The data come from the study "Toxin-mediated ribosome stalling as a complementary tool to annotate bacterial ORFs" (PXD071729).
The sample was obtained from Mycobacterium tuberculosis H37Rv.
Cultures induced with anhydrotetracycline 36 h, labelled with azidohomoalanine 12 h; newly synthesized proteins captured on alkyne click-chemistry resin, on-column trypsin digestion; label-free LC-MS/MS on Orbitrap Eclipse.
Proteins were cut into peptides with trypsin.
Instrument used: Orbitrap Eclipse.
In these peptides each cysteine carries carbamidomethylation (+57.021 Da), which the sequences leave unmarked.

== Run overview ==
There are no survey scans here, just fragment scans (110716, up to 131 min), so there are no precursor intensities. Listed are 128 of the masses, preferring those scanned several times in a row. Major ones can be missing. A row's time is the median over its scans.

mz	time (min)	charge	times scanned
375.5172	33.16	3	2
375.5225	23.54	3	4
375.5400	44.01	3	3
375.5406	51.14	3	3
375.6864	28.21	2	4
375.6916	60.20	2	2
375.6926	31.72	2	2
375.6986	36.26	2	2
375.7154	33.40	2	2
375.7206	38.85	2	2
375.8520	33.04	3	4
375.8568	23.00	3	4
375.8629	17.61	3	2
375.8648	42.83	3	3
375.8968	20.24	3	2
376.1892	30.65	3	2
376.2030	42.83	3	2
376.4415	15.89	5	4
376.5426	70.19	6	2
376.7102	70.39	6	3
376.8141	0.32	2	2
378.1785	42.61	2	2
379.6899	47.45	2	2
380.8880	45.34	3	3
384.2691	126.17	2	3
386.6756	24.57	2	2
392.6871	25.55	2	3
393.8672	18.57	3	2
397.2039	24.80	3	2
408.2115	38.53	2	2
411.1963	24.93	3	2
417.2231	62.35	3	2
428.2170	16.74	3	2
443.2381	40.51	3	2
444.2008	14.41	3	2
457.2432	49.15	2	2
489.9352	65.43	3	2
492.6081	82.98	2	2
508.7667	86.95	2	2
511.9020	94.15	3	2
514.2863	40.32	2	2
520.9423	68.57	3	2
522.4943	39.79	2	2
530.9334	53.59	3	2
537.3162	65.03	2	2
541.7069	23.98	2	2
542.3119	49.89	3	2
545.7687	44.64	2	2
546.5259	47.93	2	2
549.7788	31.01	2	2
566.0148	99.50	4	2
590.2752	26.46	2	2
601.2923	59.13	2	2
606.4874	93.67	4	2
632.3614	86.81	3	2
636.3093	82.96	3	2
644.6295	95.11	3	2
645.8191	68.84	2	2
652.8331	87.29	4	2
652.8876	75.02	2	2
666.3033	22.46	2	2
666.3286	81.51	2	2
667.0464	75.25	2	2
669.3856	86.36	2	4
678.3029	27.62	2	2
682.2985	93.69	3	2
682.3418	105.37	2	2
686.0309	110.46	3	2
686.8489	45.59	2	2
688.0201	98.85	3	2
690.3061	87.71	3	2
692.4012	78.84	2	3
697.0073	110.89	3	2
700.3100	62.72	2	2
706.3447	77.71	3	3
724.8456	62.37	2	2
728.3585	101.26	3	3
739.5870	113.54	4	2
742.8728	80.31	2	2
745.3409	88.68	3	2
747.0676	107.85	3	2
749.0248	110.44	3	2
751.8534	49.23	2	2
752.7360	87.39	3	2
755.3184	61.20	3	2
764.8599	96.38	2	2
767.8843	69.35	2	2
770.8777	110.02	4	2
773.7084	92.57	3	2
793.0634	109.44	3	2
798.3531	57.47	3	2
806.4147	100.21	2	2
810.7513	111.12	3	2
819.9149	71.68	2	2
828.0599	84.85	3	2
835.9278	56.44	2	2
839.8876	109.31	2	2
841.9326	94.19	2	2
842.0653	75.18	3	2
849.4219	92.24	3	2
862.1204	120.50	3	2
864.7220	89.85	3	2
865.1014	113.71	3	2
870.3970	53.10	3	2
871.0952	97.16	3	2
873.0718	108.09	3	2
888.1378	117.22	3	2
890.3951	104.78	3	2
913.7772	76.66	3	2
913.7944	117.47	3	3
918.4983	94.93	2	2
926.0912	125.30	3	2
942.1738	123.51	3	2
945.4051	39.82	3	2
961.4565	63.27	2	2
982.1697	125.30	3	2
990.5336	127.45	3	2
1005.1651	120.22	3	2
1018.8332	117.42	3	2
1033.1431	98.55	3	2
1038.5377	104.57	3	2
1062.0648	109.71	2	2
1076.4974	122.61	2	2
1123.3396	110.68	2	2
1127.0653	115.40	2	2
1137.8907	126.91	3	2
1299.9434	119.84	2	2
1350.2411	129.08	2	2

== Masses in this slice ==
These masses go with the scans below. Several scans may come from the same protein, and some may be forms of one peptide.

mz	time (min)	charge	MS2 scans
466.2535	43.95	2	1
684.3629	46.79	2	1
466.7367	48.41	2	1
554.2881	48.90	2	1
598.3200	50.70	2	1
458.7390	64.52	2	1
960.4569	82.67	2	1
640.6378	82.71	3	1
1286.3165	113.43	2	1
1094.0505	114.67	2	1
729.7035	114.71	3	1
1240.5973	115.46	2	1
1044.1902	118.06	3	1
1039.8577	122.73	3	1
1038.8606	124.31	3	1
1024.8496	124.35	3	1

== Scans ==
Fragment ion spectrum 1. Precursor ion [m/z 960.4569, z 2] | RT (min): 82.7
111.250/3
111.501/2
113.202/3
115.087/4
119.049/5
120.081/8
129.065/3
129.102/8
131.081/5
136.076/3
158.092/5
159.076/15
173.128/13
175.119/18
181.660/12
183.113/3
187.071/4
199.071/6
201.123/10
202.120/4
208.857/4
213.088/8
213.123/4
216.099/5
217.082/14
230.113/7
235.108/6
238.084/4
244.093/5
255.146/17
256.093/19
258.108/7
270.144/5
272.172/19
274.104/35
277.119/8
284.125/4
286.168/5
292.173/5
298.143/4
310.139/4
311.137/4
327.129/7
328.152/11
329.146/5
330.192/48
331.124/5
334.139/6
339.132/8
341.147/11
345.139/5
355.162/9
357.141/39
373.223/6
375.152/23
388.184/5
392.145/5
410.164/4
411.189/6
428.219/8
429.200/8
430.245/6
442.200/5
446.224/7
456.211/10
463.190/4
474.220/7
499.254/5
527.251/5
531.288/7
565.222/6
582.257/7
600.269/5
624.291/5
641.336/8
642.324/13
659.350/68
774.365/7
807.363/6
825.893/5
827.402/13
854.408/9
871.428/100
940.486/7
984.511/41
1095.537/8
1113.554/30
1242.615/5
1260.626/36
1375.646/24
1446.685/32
Annotated peaks:
120.081,Imm-F
131.081,a2
158.092,y1-NH3
159.076,b2
173.128,int TV-CO
175.119,y1
183.113,int TV-H2O
187.071,int AD
199.071,int DT-H2O
201.123,int TV
202.120,int QT-CO
213.088,int PD
216.099,int DQ-CO
217.082,int DT
230.113,int QT
244.093,int DQ
255.146,y2-NH3
256.093,b3-H2O
272.172,y2
274.104,b3
277.119,int FE
327.129,int DQT-H2O
334.139,int ADF
341.147,int PDQ
345.139,int DQT
357.141,b4-H2O
373.223,y3
375.152,b4
388.184,int QTGT
392.145,int DFE
430.245,y4
446.224,a5
456.211,b5-H2O
474.220,b5
527.251,b6-H2O
531.288,y5
641.336,y6-H2O
642.324,y6-NH3
659.350,y6
774.365,y7
807.363,b8
854.408,y8-NH3
871.428,y8
984.511,y9
1095.537,y10-H2O
1113.554,y10
1242.615,y11-H2O
1260.626,y11
1375.646,y12
1446.685,y13
Sequences that fit:
  TGDTVADFELPDQTGTPR 99%
Source protein: Putative peroxiredoxin Rv1608c (bcpB, P9WID9)

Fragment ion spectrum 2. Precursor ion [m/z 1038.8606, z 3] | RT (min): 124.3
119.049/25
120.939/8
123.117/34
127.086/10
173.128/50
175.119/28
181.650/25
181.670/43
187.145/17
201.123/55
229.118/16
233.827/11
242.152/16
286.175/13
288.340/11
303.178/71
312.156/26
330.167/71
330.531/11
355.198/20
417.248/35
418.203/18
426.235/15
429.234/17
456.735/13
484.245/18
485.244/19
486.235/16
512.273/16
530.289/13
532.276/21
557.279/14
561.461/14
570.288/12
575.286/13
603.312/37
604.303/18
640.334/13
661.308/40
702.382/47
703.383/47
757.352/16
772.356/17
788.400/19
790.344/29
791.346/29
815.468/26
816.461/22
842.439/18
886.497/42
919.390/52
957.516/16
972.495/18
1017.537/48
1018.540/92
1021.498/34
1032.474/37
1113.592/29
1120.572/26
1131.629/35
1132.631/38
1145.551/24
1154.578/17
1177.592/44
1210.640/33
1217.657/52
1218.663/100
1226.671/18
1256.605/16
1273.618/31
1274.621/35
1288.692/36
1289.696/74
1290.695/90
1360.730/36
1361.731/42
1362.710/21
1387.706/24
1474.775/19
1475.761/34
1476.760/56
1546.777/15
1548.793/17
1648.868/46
Annotated peaks:
175.119,y1
187.145,a2
286.175,b3
303.178,y2
418.203,y3
486.235,b5-H2O
557.279,b6-H2O
575.286,b6
661.308,y5
790.344,y6
791.346,y6 isotope
919.390,y7
1032.474,y8
1145.551,y9
1273.618,y10
1274.621,y10 isotope
Sequences that fit:
  TLAMSAIVGGALGEEAGAQIQLLEEGWDQR with an M+1 precursor 90%
Source protein: Enoyl-[acyl-carrier-protein] reductase [NADH] (inhA, P9WGR1)

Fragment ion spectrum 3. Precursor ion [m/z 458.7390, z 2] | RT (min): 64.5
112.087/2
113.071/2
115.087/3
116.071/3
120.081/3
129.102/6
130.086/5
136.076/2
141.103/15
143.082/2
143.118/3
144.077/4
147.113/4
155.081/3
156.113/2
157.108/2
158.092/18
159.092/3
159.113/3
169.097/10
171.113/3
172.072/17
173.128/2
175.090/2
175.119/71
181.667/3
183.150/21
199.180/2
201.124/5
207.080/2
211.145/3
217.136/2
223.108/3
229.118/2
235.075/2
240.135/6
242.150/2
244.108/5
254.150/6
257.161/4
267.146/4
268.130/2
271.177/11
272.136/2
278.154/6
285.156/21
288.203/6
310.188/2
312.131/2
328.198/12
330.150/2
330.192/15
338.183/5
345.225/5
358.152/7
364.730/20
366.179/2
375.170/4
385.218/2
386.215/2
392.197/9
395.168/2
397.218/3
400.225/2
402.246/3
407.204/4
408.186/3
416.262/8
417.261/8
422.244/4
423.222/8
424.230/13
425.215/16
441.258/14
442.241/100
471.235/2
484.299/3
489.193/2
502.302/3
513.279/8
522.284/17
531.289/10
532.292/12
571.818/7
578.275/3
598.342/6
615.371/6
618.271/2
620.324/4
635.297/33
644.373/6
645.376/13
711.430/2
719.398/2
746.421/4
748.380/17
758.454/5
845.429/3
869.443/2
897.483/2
Annotated peaks:
129.102,y1-H2O
130.086,y1-NH3
141.103,a2
147.113,y1
159.092,Imm-W
169.097,b2
278.154,y2
366.179,y6-NH3 2+
375.170,y3-NH3
392.197,y3
423.222,y7 2+
578.275,y4
618.271,y5-NH3
635.297,y5
748.380,y6
845.429,y7
Sequences that fit:
  APIGWNMK 99%
Source protein: Enoyl-[acyl-carrier-protein] reductase [NADH] (inhA, P9WGR1)
Probably co-isolated: GTLLDAAVR, charge 2, m/z 458.27; its peaks: y1 175.119, y3 345.225, y4 416.262, y5 531.289, y6 644.373

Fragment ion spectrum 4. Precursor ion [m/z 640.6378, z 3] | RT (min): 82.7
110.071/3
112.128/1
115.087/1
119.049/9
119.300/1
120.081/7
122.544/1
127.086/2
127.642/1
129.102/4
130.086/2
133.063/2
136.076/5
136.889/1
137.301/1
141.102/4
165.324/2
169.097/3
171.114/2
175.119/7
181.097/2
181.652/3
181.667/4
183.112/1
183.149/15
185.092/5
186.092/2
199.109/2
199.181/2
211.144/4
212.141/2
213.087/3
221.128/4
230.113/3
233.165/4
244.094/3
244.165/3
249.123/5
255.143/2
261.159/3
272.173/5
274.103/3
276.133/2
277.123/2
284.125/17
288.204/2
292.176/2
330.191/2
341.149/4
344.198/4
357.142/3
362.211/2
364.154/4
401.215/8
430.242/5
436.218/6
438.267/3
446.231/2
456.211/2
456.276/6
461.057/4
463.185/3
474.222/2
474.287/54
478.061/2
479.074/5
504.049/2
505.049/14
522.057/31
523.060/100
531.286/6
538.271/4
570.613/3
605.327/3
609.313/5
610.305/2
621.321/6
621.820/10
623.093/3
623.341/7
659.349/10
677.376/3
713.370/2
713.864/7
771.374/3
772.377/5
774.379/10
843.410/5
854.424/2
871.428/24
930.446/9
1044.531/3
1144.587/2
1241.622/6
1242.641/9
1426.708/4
The same neutral mass as scan 1, at another charge and at about the same time. Recurring here: that scan's b5, y1, y2, y4, y5, y6, y7 and y8.
Annotated peaks:
120.081,Imm-F
175.119,y1
255.143,y2-NH3
272.173,y2
274.103,b3
357.142,b4-H2O
430.242,y4
436.218,y8 2+
456.211,b5-H2O
474.222,b5
531.286,y5
659.349,y6
774.379,y7
871.428,y8
Sequences that fit:
  TGDTVADFELPDQTGTPR 99%
Source protein: Putative peroxiredoxin Rv1608c (bcpB, P9WID9)
Probably co-isolated: PLPADPSPTLSAYAHPER, charge 3, m/z 640.33; its peaks: b2 211.144, y3 401.215, y4 538.271, y5 609.313, y6 772.377, y7 843.410, y8 930.446, y11 1241.622

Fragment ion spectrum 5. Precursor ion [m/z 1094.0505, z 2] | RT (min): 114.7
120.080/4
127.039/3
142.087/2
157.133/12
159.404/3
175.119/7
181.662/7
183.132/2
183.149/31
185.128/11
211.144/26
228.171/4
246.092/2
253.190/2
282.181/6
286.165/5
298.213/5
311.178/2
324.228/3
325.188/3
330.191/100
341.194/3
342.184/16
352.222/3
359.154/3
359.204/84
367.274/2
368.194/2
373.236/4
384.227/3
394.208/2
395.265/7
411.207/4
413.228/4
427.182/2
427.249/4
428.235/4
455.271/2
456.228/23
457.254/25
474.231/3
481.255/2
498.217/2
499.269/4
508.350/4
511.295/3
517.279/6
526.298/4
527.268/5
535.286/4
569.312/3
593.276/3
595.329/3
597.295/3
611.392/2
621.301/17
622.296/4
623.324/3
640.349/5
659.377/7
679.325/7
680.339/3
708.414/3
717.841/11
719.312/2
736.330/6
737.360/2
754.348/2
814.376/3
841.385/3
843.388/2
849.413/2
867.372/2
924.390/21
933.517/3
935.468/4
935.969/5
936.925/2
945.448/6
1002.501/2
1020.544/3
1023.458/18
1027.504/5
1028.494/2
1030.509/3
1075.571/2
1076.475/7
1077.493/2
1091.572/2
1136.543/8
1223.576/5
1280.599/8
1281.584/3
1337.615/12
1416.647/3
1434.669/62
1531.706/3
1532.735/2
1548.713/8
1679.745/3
Annotated peaks:
120.080,Imm-F
157.133,a2
175.119,y1
183.149,int LP-CO
185.128,b2
211.144,int LP
246.092,int MN
298.213,b3
324.228,int LLP
341.194,y3-H2O
342.184,int PIM
359.204,y3
367.274,a4
395.265,b4
455.271,int LPIM
456.228,int PIMN
474.231,y4
508.350,b5
621.301,y5
717.841,y14 2+
736.330,y6
867.372,y7
924.390,y8
945.448,y18 2+
1023.458,y9
1136.543,y10
1223.576,y11
1280.599,y12
1337.615,y13
1416.647,y14-H2O
1434.669,y14
1548.713,y15
1679.745,y16
Sequences that fit:
  ALLPIMNPGGSIVGMDFDPSR 99%
Source protein: Enoyl-[acyl-carrier-protein] reductase [NADH] (inhA, P9WGR1)

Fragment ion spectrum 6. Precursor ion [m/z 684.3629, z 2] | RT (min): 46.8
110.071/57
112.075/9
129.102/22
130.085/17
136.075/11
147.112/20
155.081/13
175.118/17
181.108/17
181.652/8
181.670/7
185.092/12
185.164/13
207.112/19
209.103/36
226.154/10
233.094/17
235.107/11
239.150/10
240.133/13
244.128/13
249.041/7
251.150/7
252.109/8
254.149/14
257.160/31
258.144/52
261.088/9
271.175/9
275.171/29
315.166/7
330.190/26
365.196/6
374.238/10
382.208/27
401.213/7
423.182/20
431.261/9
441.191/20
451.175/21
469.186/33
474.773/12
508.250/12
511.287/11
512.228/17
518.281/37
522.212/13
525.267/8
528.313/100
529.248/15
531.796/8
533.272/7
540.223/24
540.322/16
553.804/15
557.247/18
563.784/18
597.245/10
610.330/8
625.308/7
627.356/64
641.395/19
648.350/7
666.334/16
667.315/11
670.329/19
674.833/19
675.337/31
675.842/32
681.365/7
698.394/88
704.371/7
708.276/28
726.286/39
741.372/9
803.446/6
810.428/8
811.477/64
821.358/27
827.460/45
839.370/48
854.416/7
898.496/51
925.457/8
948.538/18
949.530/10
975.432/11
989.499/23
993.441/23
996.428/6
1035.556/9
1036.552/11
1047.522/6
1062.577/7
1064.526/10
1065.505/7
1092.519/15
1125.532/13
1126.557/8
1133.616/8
Annotated peaks:
110.071,Imm-H
136.075,Imm-Y
175.118,y1
207.112,a2
235.107,b2
271.175,y2-NH3
365.196,int NHL
474.773,y8 2+
529.248,a5
531.796,y9 2+
540.223,b5-NH3
557.247,b5
610.330,y5-NH3
627.356,y5
670.329,b6
675.842,precursor-NH3 2+
681.365,y6-NH3
698.394,y6
741.372,b7
811.477,y7
948.538,y8
1062.577,y9
1133.616,y10
Sequences that fit:
  AYANHLAPQNIR 99%
Source protein: Uncharacterized oxidoreductase Rv2750 (Rv2750, P9WGS5)
Probably co-isolated: EMAHAGELPGVQK, charge 2, m/z 683.84; its peaks: y1 147.112, b2 261.088, y2 275.171, y3 374.238, y4 431.261, b4 469.186, y5 528.313, b6 597.245, y6 641.395, b7 726.286, y8 827.460, b8 839.370, y9 898.496, b10 993.441, y10 1035.556, b11 1092.519

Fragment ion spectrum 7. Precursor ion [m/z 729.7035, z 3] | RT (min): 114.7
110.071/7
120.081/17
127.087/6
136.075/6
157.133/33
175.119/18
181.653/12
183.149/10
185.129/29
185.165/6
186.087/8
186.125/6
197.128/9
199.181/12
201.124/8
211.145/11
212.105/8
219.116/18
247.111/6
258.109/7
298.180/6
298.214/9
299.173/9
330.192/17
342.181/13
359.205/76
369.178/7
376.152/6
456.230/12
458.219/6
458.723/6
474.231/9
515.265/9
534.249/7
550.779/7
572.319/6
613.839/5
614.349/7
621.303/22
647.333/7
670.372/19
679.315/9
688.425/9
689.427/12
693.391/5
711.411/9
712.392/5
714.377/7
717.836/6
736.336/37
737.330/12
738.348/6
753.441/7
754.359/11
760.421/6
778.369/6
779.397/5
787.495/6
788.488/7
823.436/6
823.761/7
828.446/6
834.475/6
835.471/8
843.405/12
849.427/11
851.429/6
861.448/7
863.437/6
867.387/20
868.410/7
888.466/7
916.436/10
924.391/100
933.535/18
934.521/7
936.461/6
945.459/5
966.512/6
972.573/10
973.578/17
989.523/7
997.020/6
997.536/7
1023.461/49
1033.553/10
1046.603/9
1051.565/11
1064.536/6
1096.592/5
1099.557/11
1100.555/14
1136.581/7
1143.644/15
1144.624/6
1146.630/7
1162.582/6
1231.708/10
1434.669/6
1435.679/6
Same neutral mass as scan 5, in a different charge state and at about the same time. Recurring here: scan 5's y4, y5, y6, y8, y9, y14, y14 2+ and y18 2+.
Annotated peaks:
120.081,Imm-F
157.133,a2
175.119,y1
183.149,int LP-CO
185.129,b2
201.124,int SI
211.145,int LP
212.105,int NP
298.214,b3
342.181,y3-NH3
359.205,y3
456.230,int PIMN
474.231,y4
621.303,y5
717.836,y14 2+
736.336,y6
753.441,b7
924.391,y8
945.459,y18 2+
1023.461,y9
1033.553,b11-H2O
1051.565,b11
1146.630,b12-H2O
1434.669,y14
1435.679,y14 isotope
Sequences that fit:
  ALLPIMNPGGSIVGMDFDPSR 99%
Source protein: Enoyl-[acyl-carrier-protein] reductase [NADH] (inhA, P9WGR1)
Probably co-isolated: FEQRPGEALALGQVLDTLVK, charge 3, m/z 728.74; its peaks: y6 688.425, y7 787.495, y9 972.573, b10 1099.557

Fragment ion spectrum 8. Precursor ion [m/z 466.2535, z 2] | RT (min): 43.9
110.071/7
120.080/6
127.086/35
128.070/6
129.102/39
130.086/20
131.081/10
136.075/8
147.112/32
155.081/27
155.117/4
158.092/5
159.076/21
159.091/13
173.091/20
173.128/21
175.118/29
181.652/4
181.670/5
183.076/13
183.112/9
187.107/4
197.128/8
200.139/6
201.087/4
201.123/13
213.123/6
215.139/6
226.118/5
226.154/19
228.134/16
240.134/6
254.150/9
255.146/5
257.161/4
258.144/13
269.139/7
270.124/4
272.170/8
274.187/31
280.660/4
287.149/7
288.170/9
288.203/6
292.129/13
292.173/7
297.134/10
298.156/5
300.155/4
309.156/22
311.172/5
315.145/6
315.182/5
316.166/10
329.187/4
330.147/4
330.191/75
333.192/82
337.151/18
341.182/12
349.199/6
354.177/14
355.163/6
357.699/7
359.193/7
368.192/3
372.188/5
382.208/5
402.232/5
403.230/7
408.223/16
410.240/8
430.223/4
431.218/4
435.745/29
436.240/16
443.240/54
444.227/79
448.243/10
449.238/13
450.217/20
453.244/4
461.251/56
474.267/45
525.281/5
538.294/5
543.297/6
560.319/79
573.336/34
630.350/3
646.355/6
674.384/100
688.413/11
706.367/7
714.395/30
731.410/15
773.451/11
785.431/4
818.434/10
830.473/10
Annotated peaks:
120.080,Imm-F
155.081,a2
158.092,y1-NH3
175.118,y1
183.076,b2
257.161,y2-NH3
274.187,y2
311.172,b3
403.230,y3
474.267,y4
Sequences that fit:
  [Gln->pyro-Glu]-QAKFAEVR 80%
Source protein: Putative peroxiredoxin Rv1608c (bcpB, P9WID9), if the peptide is right

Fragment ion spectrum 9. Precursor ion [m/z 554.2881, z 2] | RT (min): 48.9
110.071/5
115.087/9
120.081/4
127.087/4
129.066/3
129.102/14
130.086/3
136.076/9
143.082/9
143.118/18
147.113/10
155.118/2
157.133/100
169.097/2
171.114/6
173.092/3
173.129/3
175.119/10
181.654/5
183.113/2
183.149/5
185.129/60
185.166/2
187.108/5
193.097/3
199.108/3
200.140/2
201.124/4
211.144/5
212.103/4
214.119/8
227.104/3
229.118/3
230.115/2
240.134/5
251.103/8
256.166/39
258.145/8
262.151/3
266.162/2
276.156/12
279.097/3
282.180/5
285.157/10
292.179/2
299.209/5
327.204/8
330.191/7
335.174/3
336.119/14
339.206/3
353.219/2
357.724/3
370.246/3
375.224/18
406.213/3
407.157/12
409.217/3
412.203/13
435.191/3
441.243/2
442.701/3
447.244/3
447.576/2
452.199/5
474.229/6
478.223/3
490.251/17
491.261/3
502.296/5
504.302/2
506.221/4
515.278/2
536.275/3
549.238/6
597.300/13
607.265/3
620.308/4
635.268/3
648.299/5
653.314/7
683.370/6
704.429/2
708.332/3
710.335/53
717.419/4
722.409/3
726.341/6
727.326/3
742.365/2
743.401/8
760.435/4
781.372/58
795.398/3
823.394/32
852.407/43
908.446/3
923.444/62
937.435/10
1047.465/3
Annotated peaks: -
Sequences that fit: no reliable match

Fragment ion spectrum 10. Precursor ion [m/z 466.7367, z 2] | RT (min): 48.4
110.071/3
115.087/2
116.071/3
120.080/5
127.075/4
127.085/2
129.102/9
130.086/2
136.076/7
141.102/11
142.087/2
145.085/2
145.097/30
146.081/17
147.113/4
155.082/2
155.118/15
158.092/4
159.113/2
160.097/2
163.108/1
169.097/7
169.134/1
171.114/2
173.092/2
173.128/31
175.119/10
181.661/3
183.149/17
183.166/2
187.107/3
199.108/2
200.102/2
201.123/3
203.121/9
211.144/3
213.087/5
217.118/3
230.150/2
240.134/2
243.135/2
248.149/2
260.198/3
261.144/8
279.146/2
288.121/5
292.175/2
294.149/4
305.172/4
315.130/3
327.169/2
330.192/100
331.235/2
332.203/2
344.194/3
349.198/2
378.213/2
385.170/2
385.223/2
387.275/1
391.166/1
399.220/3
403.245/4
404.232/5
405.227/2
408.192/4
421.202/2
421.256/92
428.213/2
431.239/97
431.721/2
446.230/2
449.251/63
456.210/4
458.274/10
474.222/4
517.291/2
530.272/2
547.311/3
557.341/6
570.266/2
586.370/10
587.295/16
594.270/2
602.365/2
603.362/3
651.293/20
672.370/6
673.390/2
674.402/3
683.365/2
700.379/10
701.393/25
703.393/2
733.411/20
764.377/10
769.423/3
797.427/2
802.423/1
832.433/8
Relative to scan 3, the neutral mass is about 16.00 Da heavier. Shared peaks include scan 3's b2 and y1. Shifted by that mass: scan 3's y2 to 294.149, y3 to 408.192, y4 to 594.270, y5 to 651.293, y6 to 764.377.
Annotated peaks:
129.102,y1-H2O
130.086,y1-NH3
141.102,a2
147.113,y1
169.097,b2
230.150,y2-CH4SO
294.149,y2
344.194,y3-CH4SO
391.166,y3-NH3
408.192,y3
530.272,y4-CH4SO
587.295,y5-CH4SO
594.270,y4
651.293,y5
700.379,y6-CH4SO
764.377,y6
797.427,y7-CH4SO
Sequences that fit:
  APIGWNM[Oxidation]K 90%
Source protein: Enoyl-[acyl-carrier-protein] reductase [NADH] (inhA, P9WGR1)

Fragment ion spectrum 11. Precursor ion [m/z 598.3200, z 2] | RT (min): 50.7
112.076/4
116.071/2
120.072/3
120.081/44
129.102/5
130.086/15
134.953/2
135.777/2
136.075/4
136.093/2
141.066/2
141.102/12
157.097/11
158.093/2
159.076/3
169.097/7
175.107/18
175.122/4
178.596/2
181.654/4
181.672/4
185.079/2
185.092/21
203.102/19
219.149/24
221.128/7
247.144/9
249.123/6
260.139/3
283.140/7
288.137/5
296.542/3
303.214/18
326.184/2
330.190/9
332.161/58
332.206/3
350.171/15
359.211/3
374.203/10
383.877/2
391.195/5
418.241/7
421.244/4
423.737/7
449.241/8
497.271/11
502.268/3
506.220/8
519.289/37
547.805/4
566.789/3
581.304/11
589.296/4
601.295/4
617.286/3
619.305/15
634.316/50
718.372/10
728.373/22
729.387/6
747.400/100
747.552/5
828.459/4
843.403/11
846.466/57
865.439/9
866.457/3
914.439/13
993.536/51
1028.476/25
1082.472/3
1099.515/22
Annotated peaks:
120.081,Imm-F
129.102,y1-H2O
130.086,y1-NH3
175.107,a2
185.092,b2-H2O
203.102,b2
219.149,int FV-CO
221.128,int TF-CO
247.144,int FV
249.123,int TF
303.214,y2
332.161,b3-H2O
350.171,b3
374.203,y6 2+
418.241,y3
421.244,a4
423.737,y7 2+
449.241,b4
497.271,y8 2+
519.289,y4
617.286,y5-NH3
634.316,y5
729.387,y6-H2O
747.400,y6
828.459,y7-H2O
846.466,y7
993.536,y8
Sequences that fit:
  TTFVIDTDRK 99%
Source protein: Putative peroxiredoxin Rv1608c (bcpB, P9WID9)

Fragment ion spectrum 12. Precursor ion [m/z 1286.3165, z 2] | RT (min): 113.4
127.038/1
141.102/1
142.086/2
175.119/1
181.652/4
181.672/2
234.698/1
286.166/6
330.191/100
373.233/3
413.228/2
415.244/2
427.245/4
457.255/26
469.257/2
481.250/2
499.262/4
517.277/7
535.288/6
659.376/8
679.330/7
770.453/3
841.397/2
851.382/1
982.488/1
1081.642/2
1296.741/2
Annotated peaks: -
Sequences that fit: unknown

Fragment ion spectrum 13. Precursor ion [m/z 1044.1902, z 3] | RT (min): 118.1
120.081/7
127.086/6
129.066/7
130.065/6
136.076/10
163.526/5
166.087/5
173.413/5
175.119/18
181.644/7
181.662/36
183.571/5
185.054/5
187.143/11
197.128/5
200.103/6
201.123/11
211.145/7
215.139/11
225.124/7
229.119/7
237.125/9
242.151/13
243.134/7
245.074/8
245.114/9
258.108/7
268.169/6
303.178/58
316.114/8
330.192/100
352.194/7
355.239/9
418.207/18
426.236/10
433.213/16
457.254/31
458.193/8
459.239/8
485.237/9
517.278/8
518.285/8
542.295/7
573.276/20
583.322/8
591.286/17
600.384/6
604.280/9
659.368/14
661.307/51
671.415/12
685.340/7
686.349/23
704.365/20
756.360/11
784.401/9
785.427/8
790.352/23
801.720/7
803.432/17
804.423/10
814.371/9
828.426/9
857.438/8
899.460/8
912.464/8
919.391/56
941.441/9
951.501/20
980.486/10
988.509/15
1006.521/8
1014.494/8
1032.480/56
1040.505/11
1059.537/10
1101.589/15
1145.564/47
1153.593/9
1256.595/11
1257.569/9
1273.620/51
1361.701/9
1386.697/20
Annotated peaks:
129.066,int GA
175.119,y1
187.143,a2
197.128,b2-H2O
200.103,int AQ
215.139,b2
225.124,int LE-H2O
242.151,int QI
243.134,int LE
258.108,int EAG
268.169,b3-H2O
303.178,y2
316.114,int GEE
418.207,y3
433.213,b4
573.276,y9 2+
591.286,b6
604.280,y4
661.307,y5
685.340,y11-NH3 2+
686.349,b7-H2O
704.365,b7
784.401,y13-H2O 2+
785.427,b8-H2O
790.352,y6
803.432,b8
857.438,y15 2+
899.460,b10-H2O
919.391,y7
988.509,b11
1032.480,y8
1101.589,b12
1145.564,y9
1256.595,y10-NH3
1273.620,y10
1386.697,y11
Sequences that fit:
  TLAM[Oxidation]SAIVGGALGEEAGAQIQLLEEGWDQR with an M+1 precursor 99%
Source protein: Enoyl-[acyl-carrier-protein] reductase [NADH] (inhA, P9WGR1)

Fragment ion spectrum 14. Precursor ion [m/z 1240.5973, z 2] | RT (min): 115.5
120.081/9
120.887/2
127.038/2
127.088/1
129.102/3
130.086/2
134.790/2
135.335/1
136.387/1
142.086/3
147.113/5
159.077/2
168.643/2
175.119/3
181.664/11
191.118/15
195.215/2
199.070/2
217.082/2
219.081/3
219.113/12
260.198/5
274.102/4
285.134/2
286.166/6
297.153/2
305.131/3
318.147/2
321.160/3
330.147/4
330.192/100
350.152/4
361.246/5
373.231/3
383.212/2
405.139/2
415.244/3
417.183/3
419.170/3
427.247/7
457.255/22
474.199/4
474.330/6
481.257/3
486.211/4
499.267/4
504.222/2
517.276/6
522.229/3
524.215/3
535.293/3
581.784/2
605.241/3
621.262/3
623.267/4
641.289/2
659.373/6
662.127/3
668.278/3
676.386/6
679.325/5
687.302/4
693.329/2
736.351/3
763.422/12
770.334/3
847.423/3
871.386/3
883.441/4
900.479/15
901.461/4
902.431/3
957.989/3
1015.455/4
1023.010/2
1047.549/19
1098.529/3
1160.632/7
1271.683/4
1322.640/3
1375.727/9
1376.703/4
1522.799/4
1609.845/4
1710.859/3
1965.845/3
Annotated peaks: -
Sequences that fit: no confident match

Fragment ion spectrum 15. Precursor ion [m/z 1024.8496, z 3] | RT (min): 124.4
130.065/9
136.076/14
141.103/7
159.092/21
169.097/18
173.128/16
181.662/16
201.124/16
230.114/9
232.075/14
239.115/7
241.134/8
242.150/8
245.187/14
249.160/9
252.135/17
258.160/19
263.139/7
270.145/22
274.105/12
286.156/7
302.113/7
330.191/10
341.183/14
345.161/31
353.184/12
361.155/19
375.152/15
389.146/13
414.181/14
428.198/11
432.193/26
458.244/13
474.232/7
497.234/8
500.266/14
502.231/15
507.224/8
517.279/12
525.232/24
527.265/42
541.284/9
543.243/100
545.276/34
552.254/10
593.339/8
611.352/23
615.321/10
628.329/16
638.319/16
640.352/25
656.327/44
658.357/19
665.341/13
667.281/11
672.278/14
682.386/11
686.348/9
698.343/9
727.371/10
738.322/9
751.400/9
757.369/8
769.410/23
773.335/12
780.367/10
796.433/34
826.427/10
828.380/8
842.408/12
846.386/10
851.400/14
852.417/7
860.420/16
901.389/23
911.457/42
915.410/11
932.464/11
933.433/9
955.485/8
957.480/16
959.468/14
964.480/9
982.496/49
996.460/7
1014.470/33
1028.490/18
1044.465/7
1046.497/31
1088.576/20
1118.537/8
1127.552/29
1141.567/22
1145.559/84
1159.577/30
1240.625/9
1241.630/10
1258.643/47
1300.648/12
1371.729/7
Annotated peaks:
136.076,Imm-Y
141.103,int PA-CO
159.092,Imm-W
169.097,int PA
173.128,a2
201.124,b2
230.114,int TQ
232.075,int CA
239.115,int HT
242.150,int QL
245.187,y2
252.135,int PAT-H2O
270.145,int PAT
274.105,int TGD
302.113,int DW
345.161,int CAL
361.155,b3
375.152,int TTGD
389.146,int SDW
414.181,b4-H2O
432.193,b4
458.244,int CALL
502.231,int LSDW
517.279,a5
527.265,b5-H2O
543.243,int PATTGD
545.276,b5
593.339,y5-H2O
611.352,y5
640.352,b6-H2O
658.357,b6
682.386,y6
796.433,y8
842.408,b8-H2O
860.420,b8
911.457,y9
957.480,y19 2+
964.480,y10-H2O
982.496,y10
1028.490,b9-H2O
1046.497,b9
1127.552,y11-H2O
1141.567,b10-H2O
1145.559,y11
1159.577,b10
1240.625,y12-H2O
1241.630,y12-H2O isotope
1258.643,y12
1371.729,y13
Sequences that fit:
  TVCALLSDWLPATTGDIIYADGGAHTQLL 99%
Source protein: Enoyl-[acyl-carrier-protein] reductase [NADH] (inhA, P9WGR1)

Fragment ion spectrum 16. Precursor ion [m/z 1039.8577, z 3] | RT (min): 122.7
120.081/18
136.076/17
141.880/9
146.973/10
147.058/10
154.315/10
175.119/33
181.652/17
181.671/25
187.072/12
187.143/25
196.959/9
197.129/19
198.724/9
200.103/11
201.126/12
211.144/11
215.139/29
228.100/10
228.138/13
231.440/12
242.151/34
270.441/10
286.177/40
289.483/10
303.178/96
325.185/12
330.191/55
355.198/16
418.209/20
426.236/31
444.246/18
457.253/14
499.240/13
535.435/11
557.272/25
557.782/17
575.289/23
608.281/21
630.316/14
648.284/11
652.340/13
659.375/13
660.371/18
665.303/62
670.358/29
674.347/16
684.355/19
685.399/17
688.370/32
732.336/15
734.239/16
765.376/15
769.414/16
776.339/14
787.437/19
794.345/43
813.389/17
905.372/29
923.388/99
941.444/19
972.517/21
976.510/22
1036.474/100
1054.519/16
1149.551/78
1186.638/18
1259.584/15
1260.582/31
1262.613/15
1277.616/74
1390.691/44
Annotated peaks:
175.119,y1
187.072,int GE
187.143,a2
197.129,b2-H2O
200.103,int AQ
215.139,b2
242.151,int QI
286.177,b3
303.178,y2
418.209,y3
557.272,b6-H2O
575.289,b6
608.281,y4
648.284,y5-NH3
665.303,y5
670.358,b7-H2O
688.370,b7
776.339,y6-H2O
787.437,b8
794.345,y6
905.372,y7-H2O
923.388,y7
972.517,b11
1036.474,y8
1149.551,y9
1260.582,y10-NH3
1277.616,y10
1390.691,y11
Sequences that fit:
  TLAMSAIVGGALGEEAGAQIQLLEEGW[Trp->Kynurenin]DQR 90%
Source protein: Enoyl-[acyl-carrier-protein] reductase [NADH] (inhA, P9WGR1)

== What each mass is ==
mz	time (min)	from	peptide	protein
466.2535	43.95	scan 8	[Gln->pyro-Glu]-QAKFAEVR (uncertain)	bcpB, if the peptide is right
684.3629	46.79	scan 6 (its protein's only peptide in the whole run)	AYANHLAPQNIR	Rv2750 (rests on one peptide)
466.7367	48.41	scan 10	APIGWNM[Oxidation]K	inhA
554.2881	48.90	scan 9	unknown	-
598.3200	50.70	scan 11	TTFVIDTDRK	bcpB
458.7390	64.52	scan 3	APIGWNMK	inhA
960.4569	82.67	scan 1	TGDTVADFELPDQTGTPR	bcpB
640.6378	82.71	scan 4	TGDTVADFELPDQTGTPR	bcpB
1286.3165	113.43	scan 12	unknown	-
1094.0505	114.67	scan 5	ALLPIMNPGGSIVGMDFDPSR	inhA
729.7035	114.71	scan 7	ALLPIMNPGGSIVGMDFDPSR	inhA
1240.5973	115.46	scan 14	unknown	-
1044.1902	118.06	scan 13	TLAM[Oxidation]SAIVGGALGEEAGAQIQLLEEGWDQR with an M+1 precursor	inhA
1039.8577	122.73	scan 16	TLAMSAIVGGALGEEAGAQIQLLEEGW[Trp->Kynurenin]DQR	inhA
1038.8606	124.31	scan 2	TLAMSAIVGGALGEEAGAQIQLLEEGWDQR with an M+1 precursor	inhA
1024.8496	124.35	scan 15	TVCALLSDWLPATTGDIIYADGGAHTQLL	inhA

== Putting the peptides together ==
- Scans 1, 4 and 11: 2 peptides of Putative peroxiredoxin Rv1608c (bcpB, P9WID9). These scans cover residues 3-20 and 117-126 of its 154 residues. Scan 8 may belong here too.
- Scans 2, 3, 5, 7, 10, 13, 15 and 16: 4 peptides of Enoyl-[acyl-carrier-protein] reductase [NADH] (inhA, P9WGR1). These scans cover residues 133-153, 196-233 and 241-269 of its 269 residues.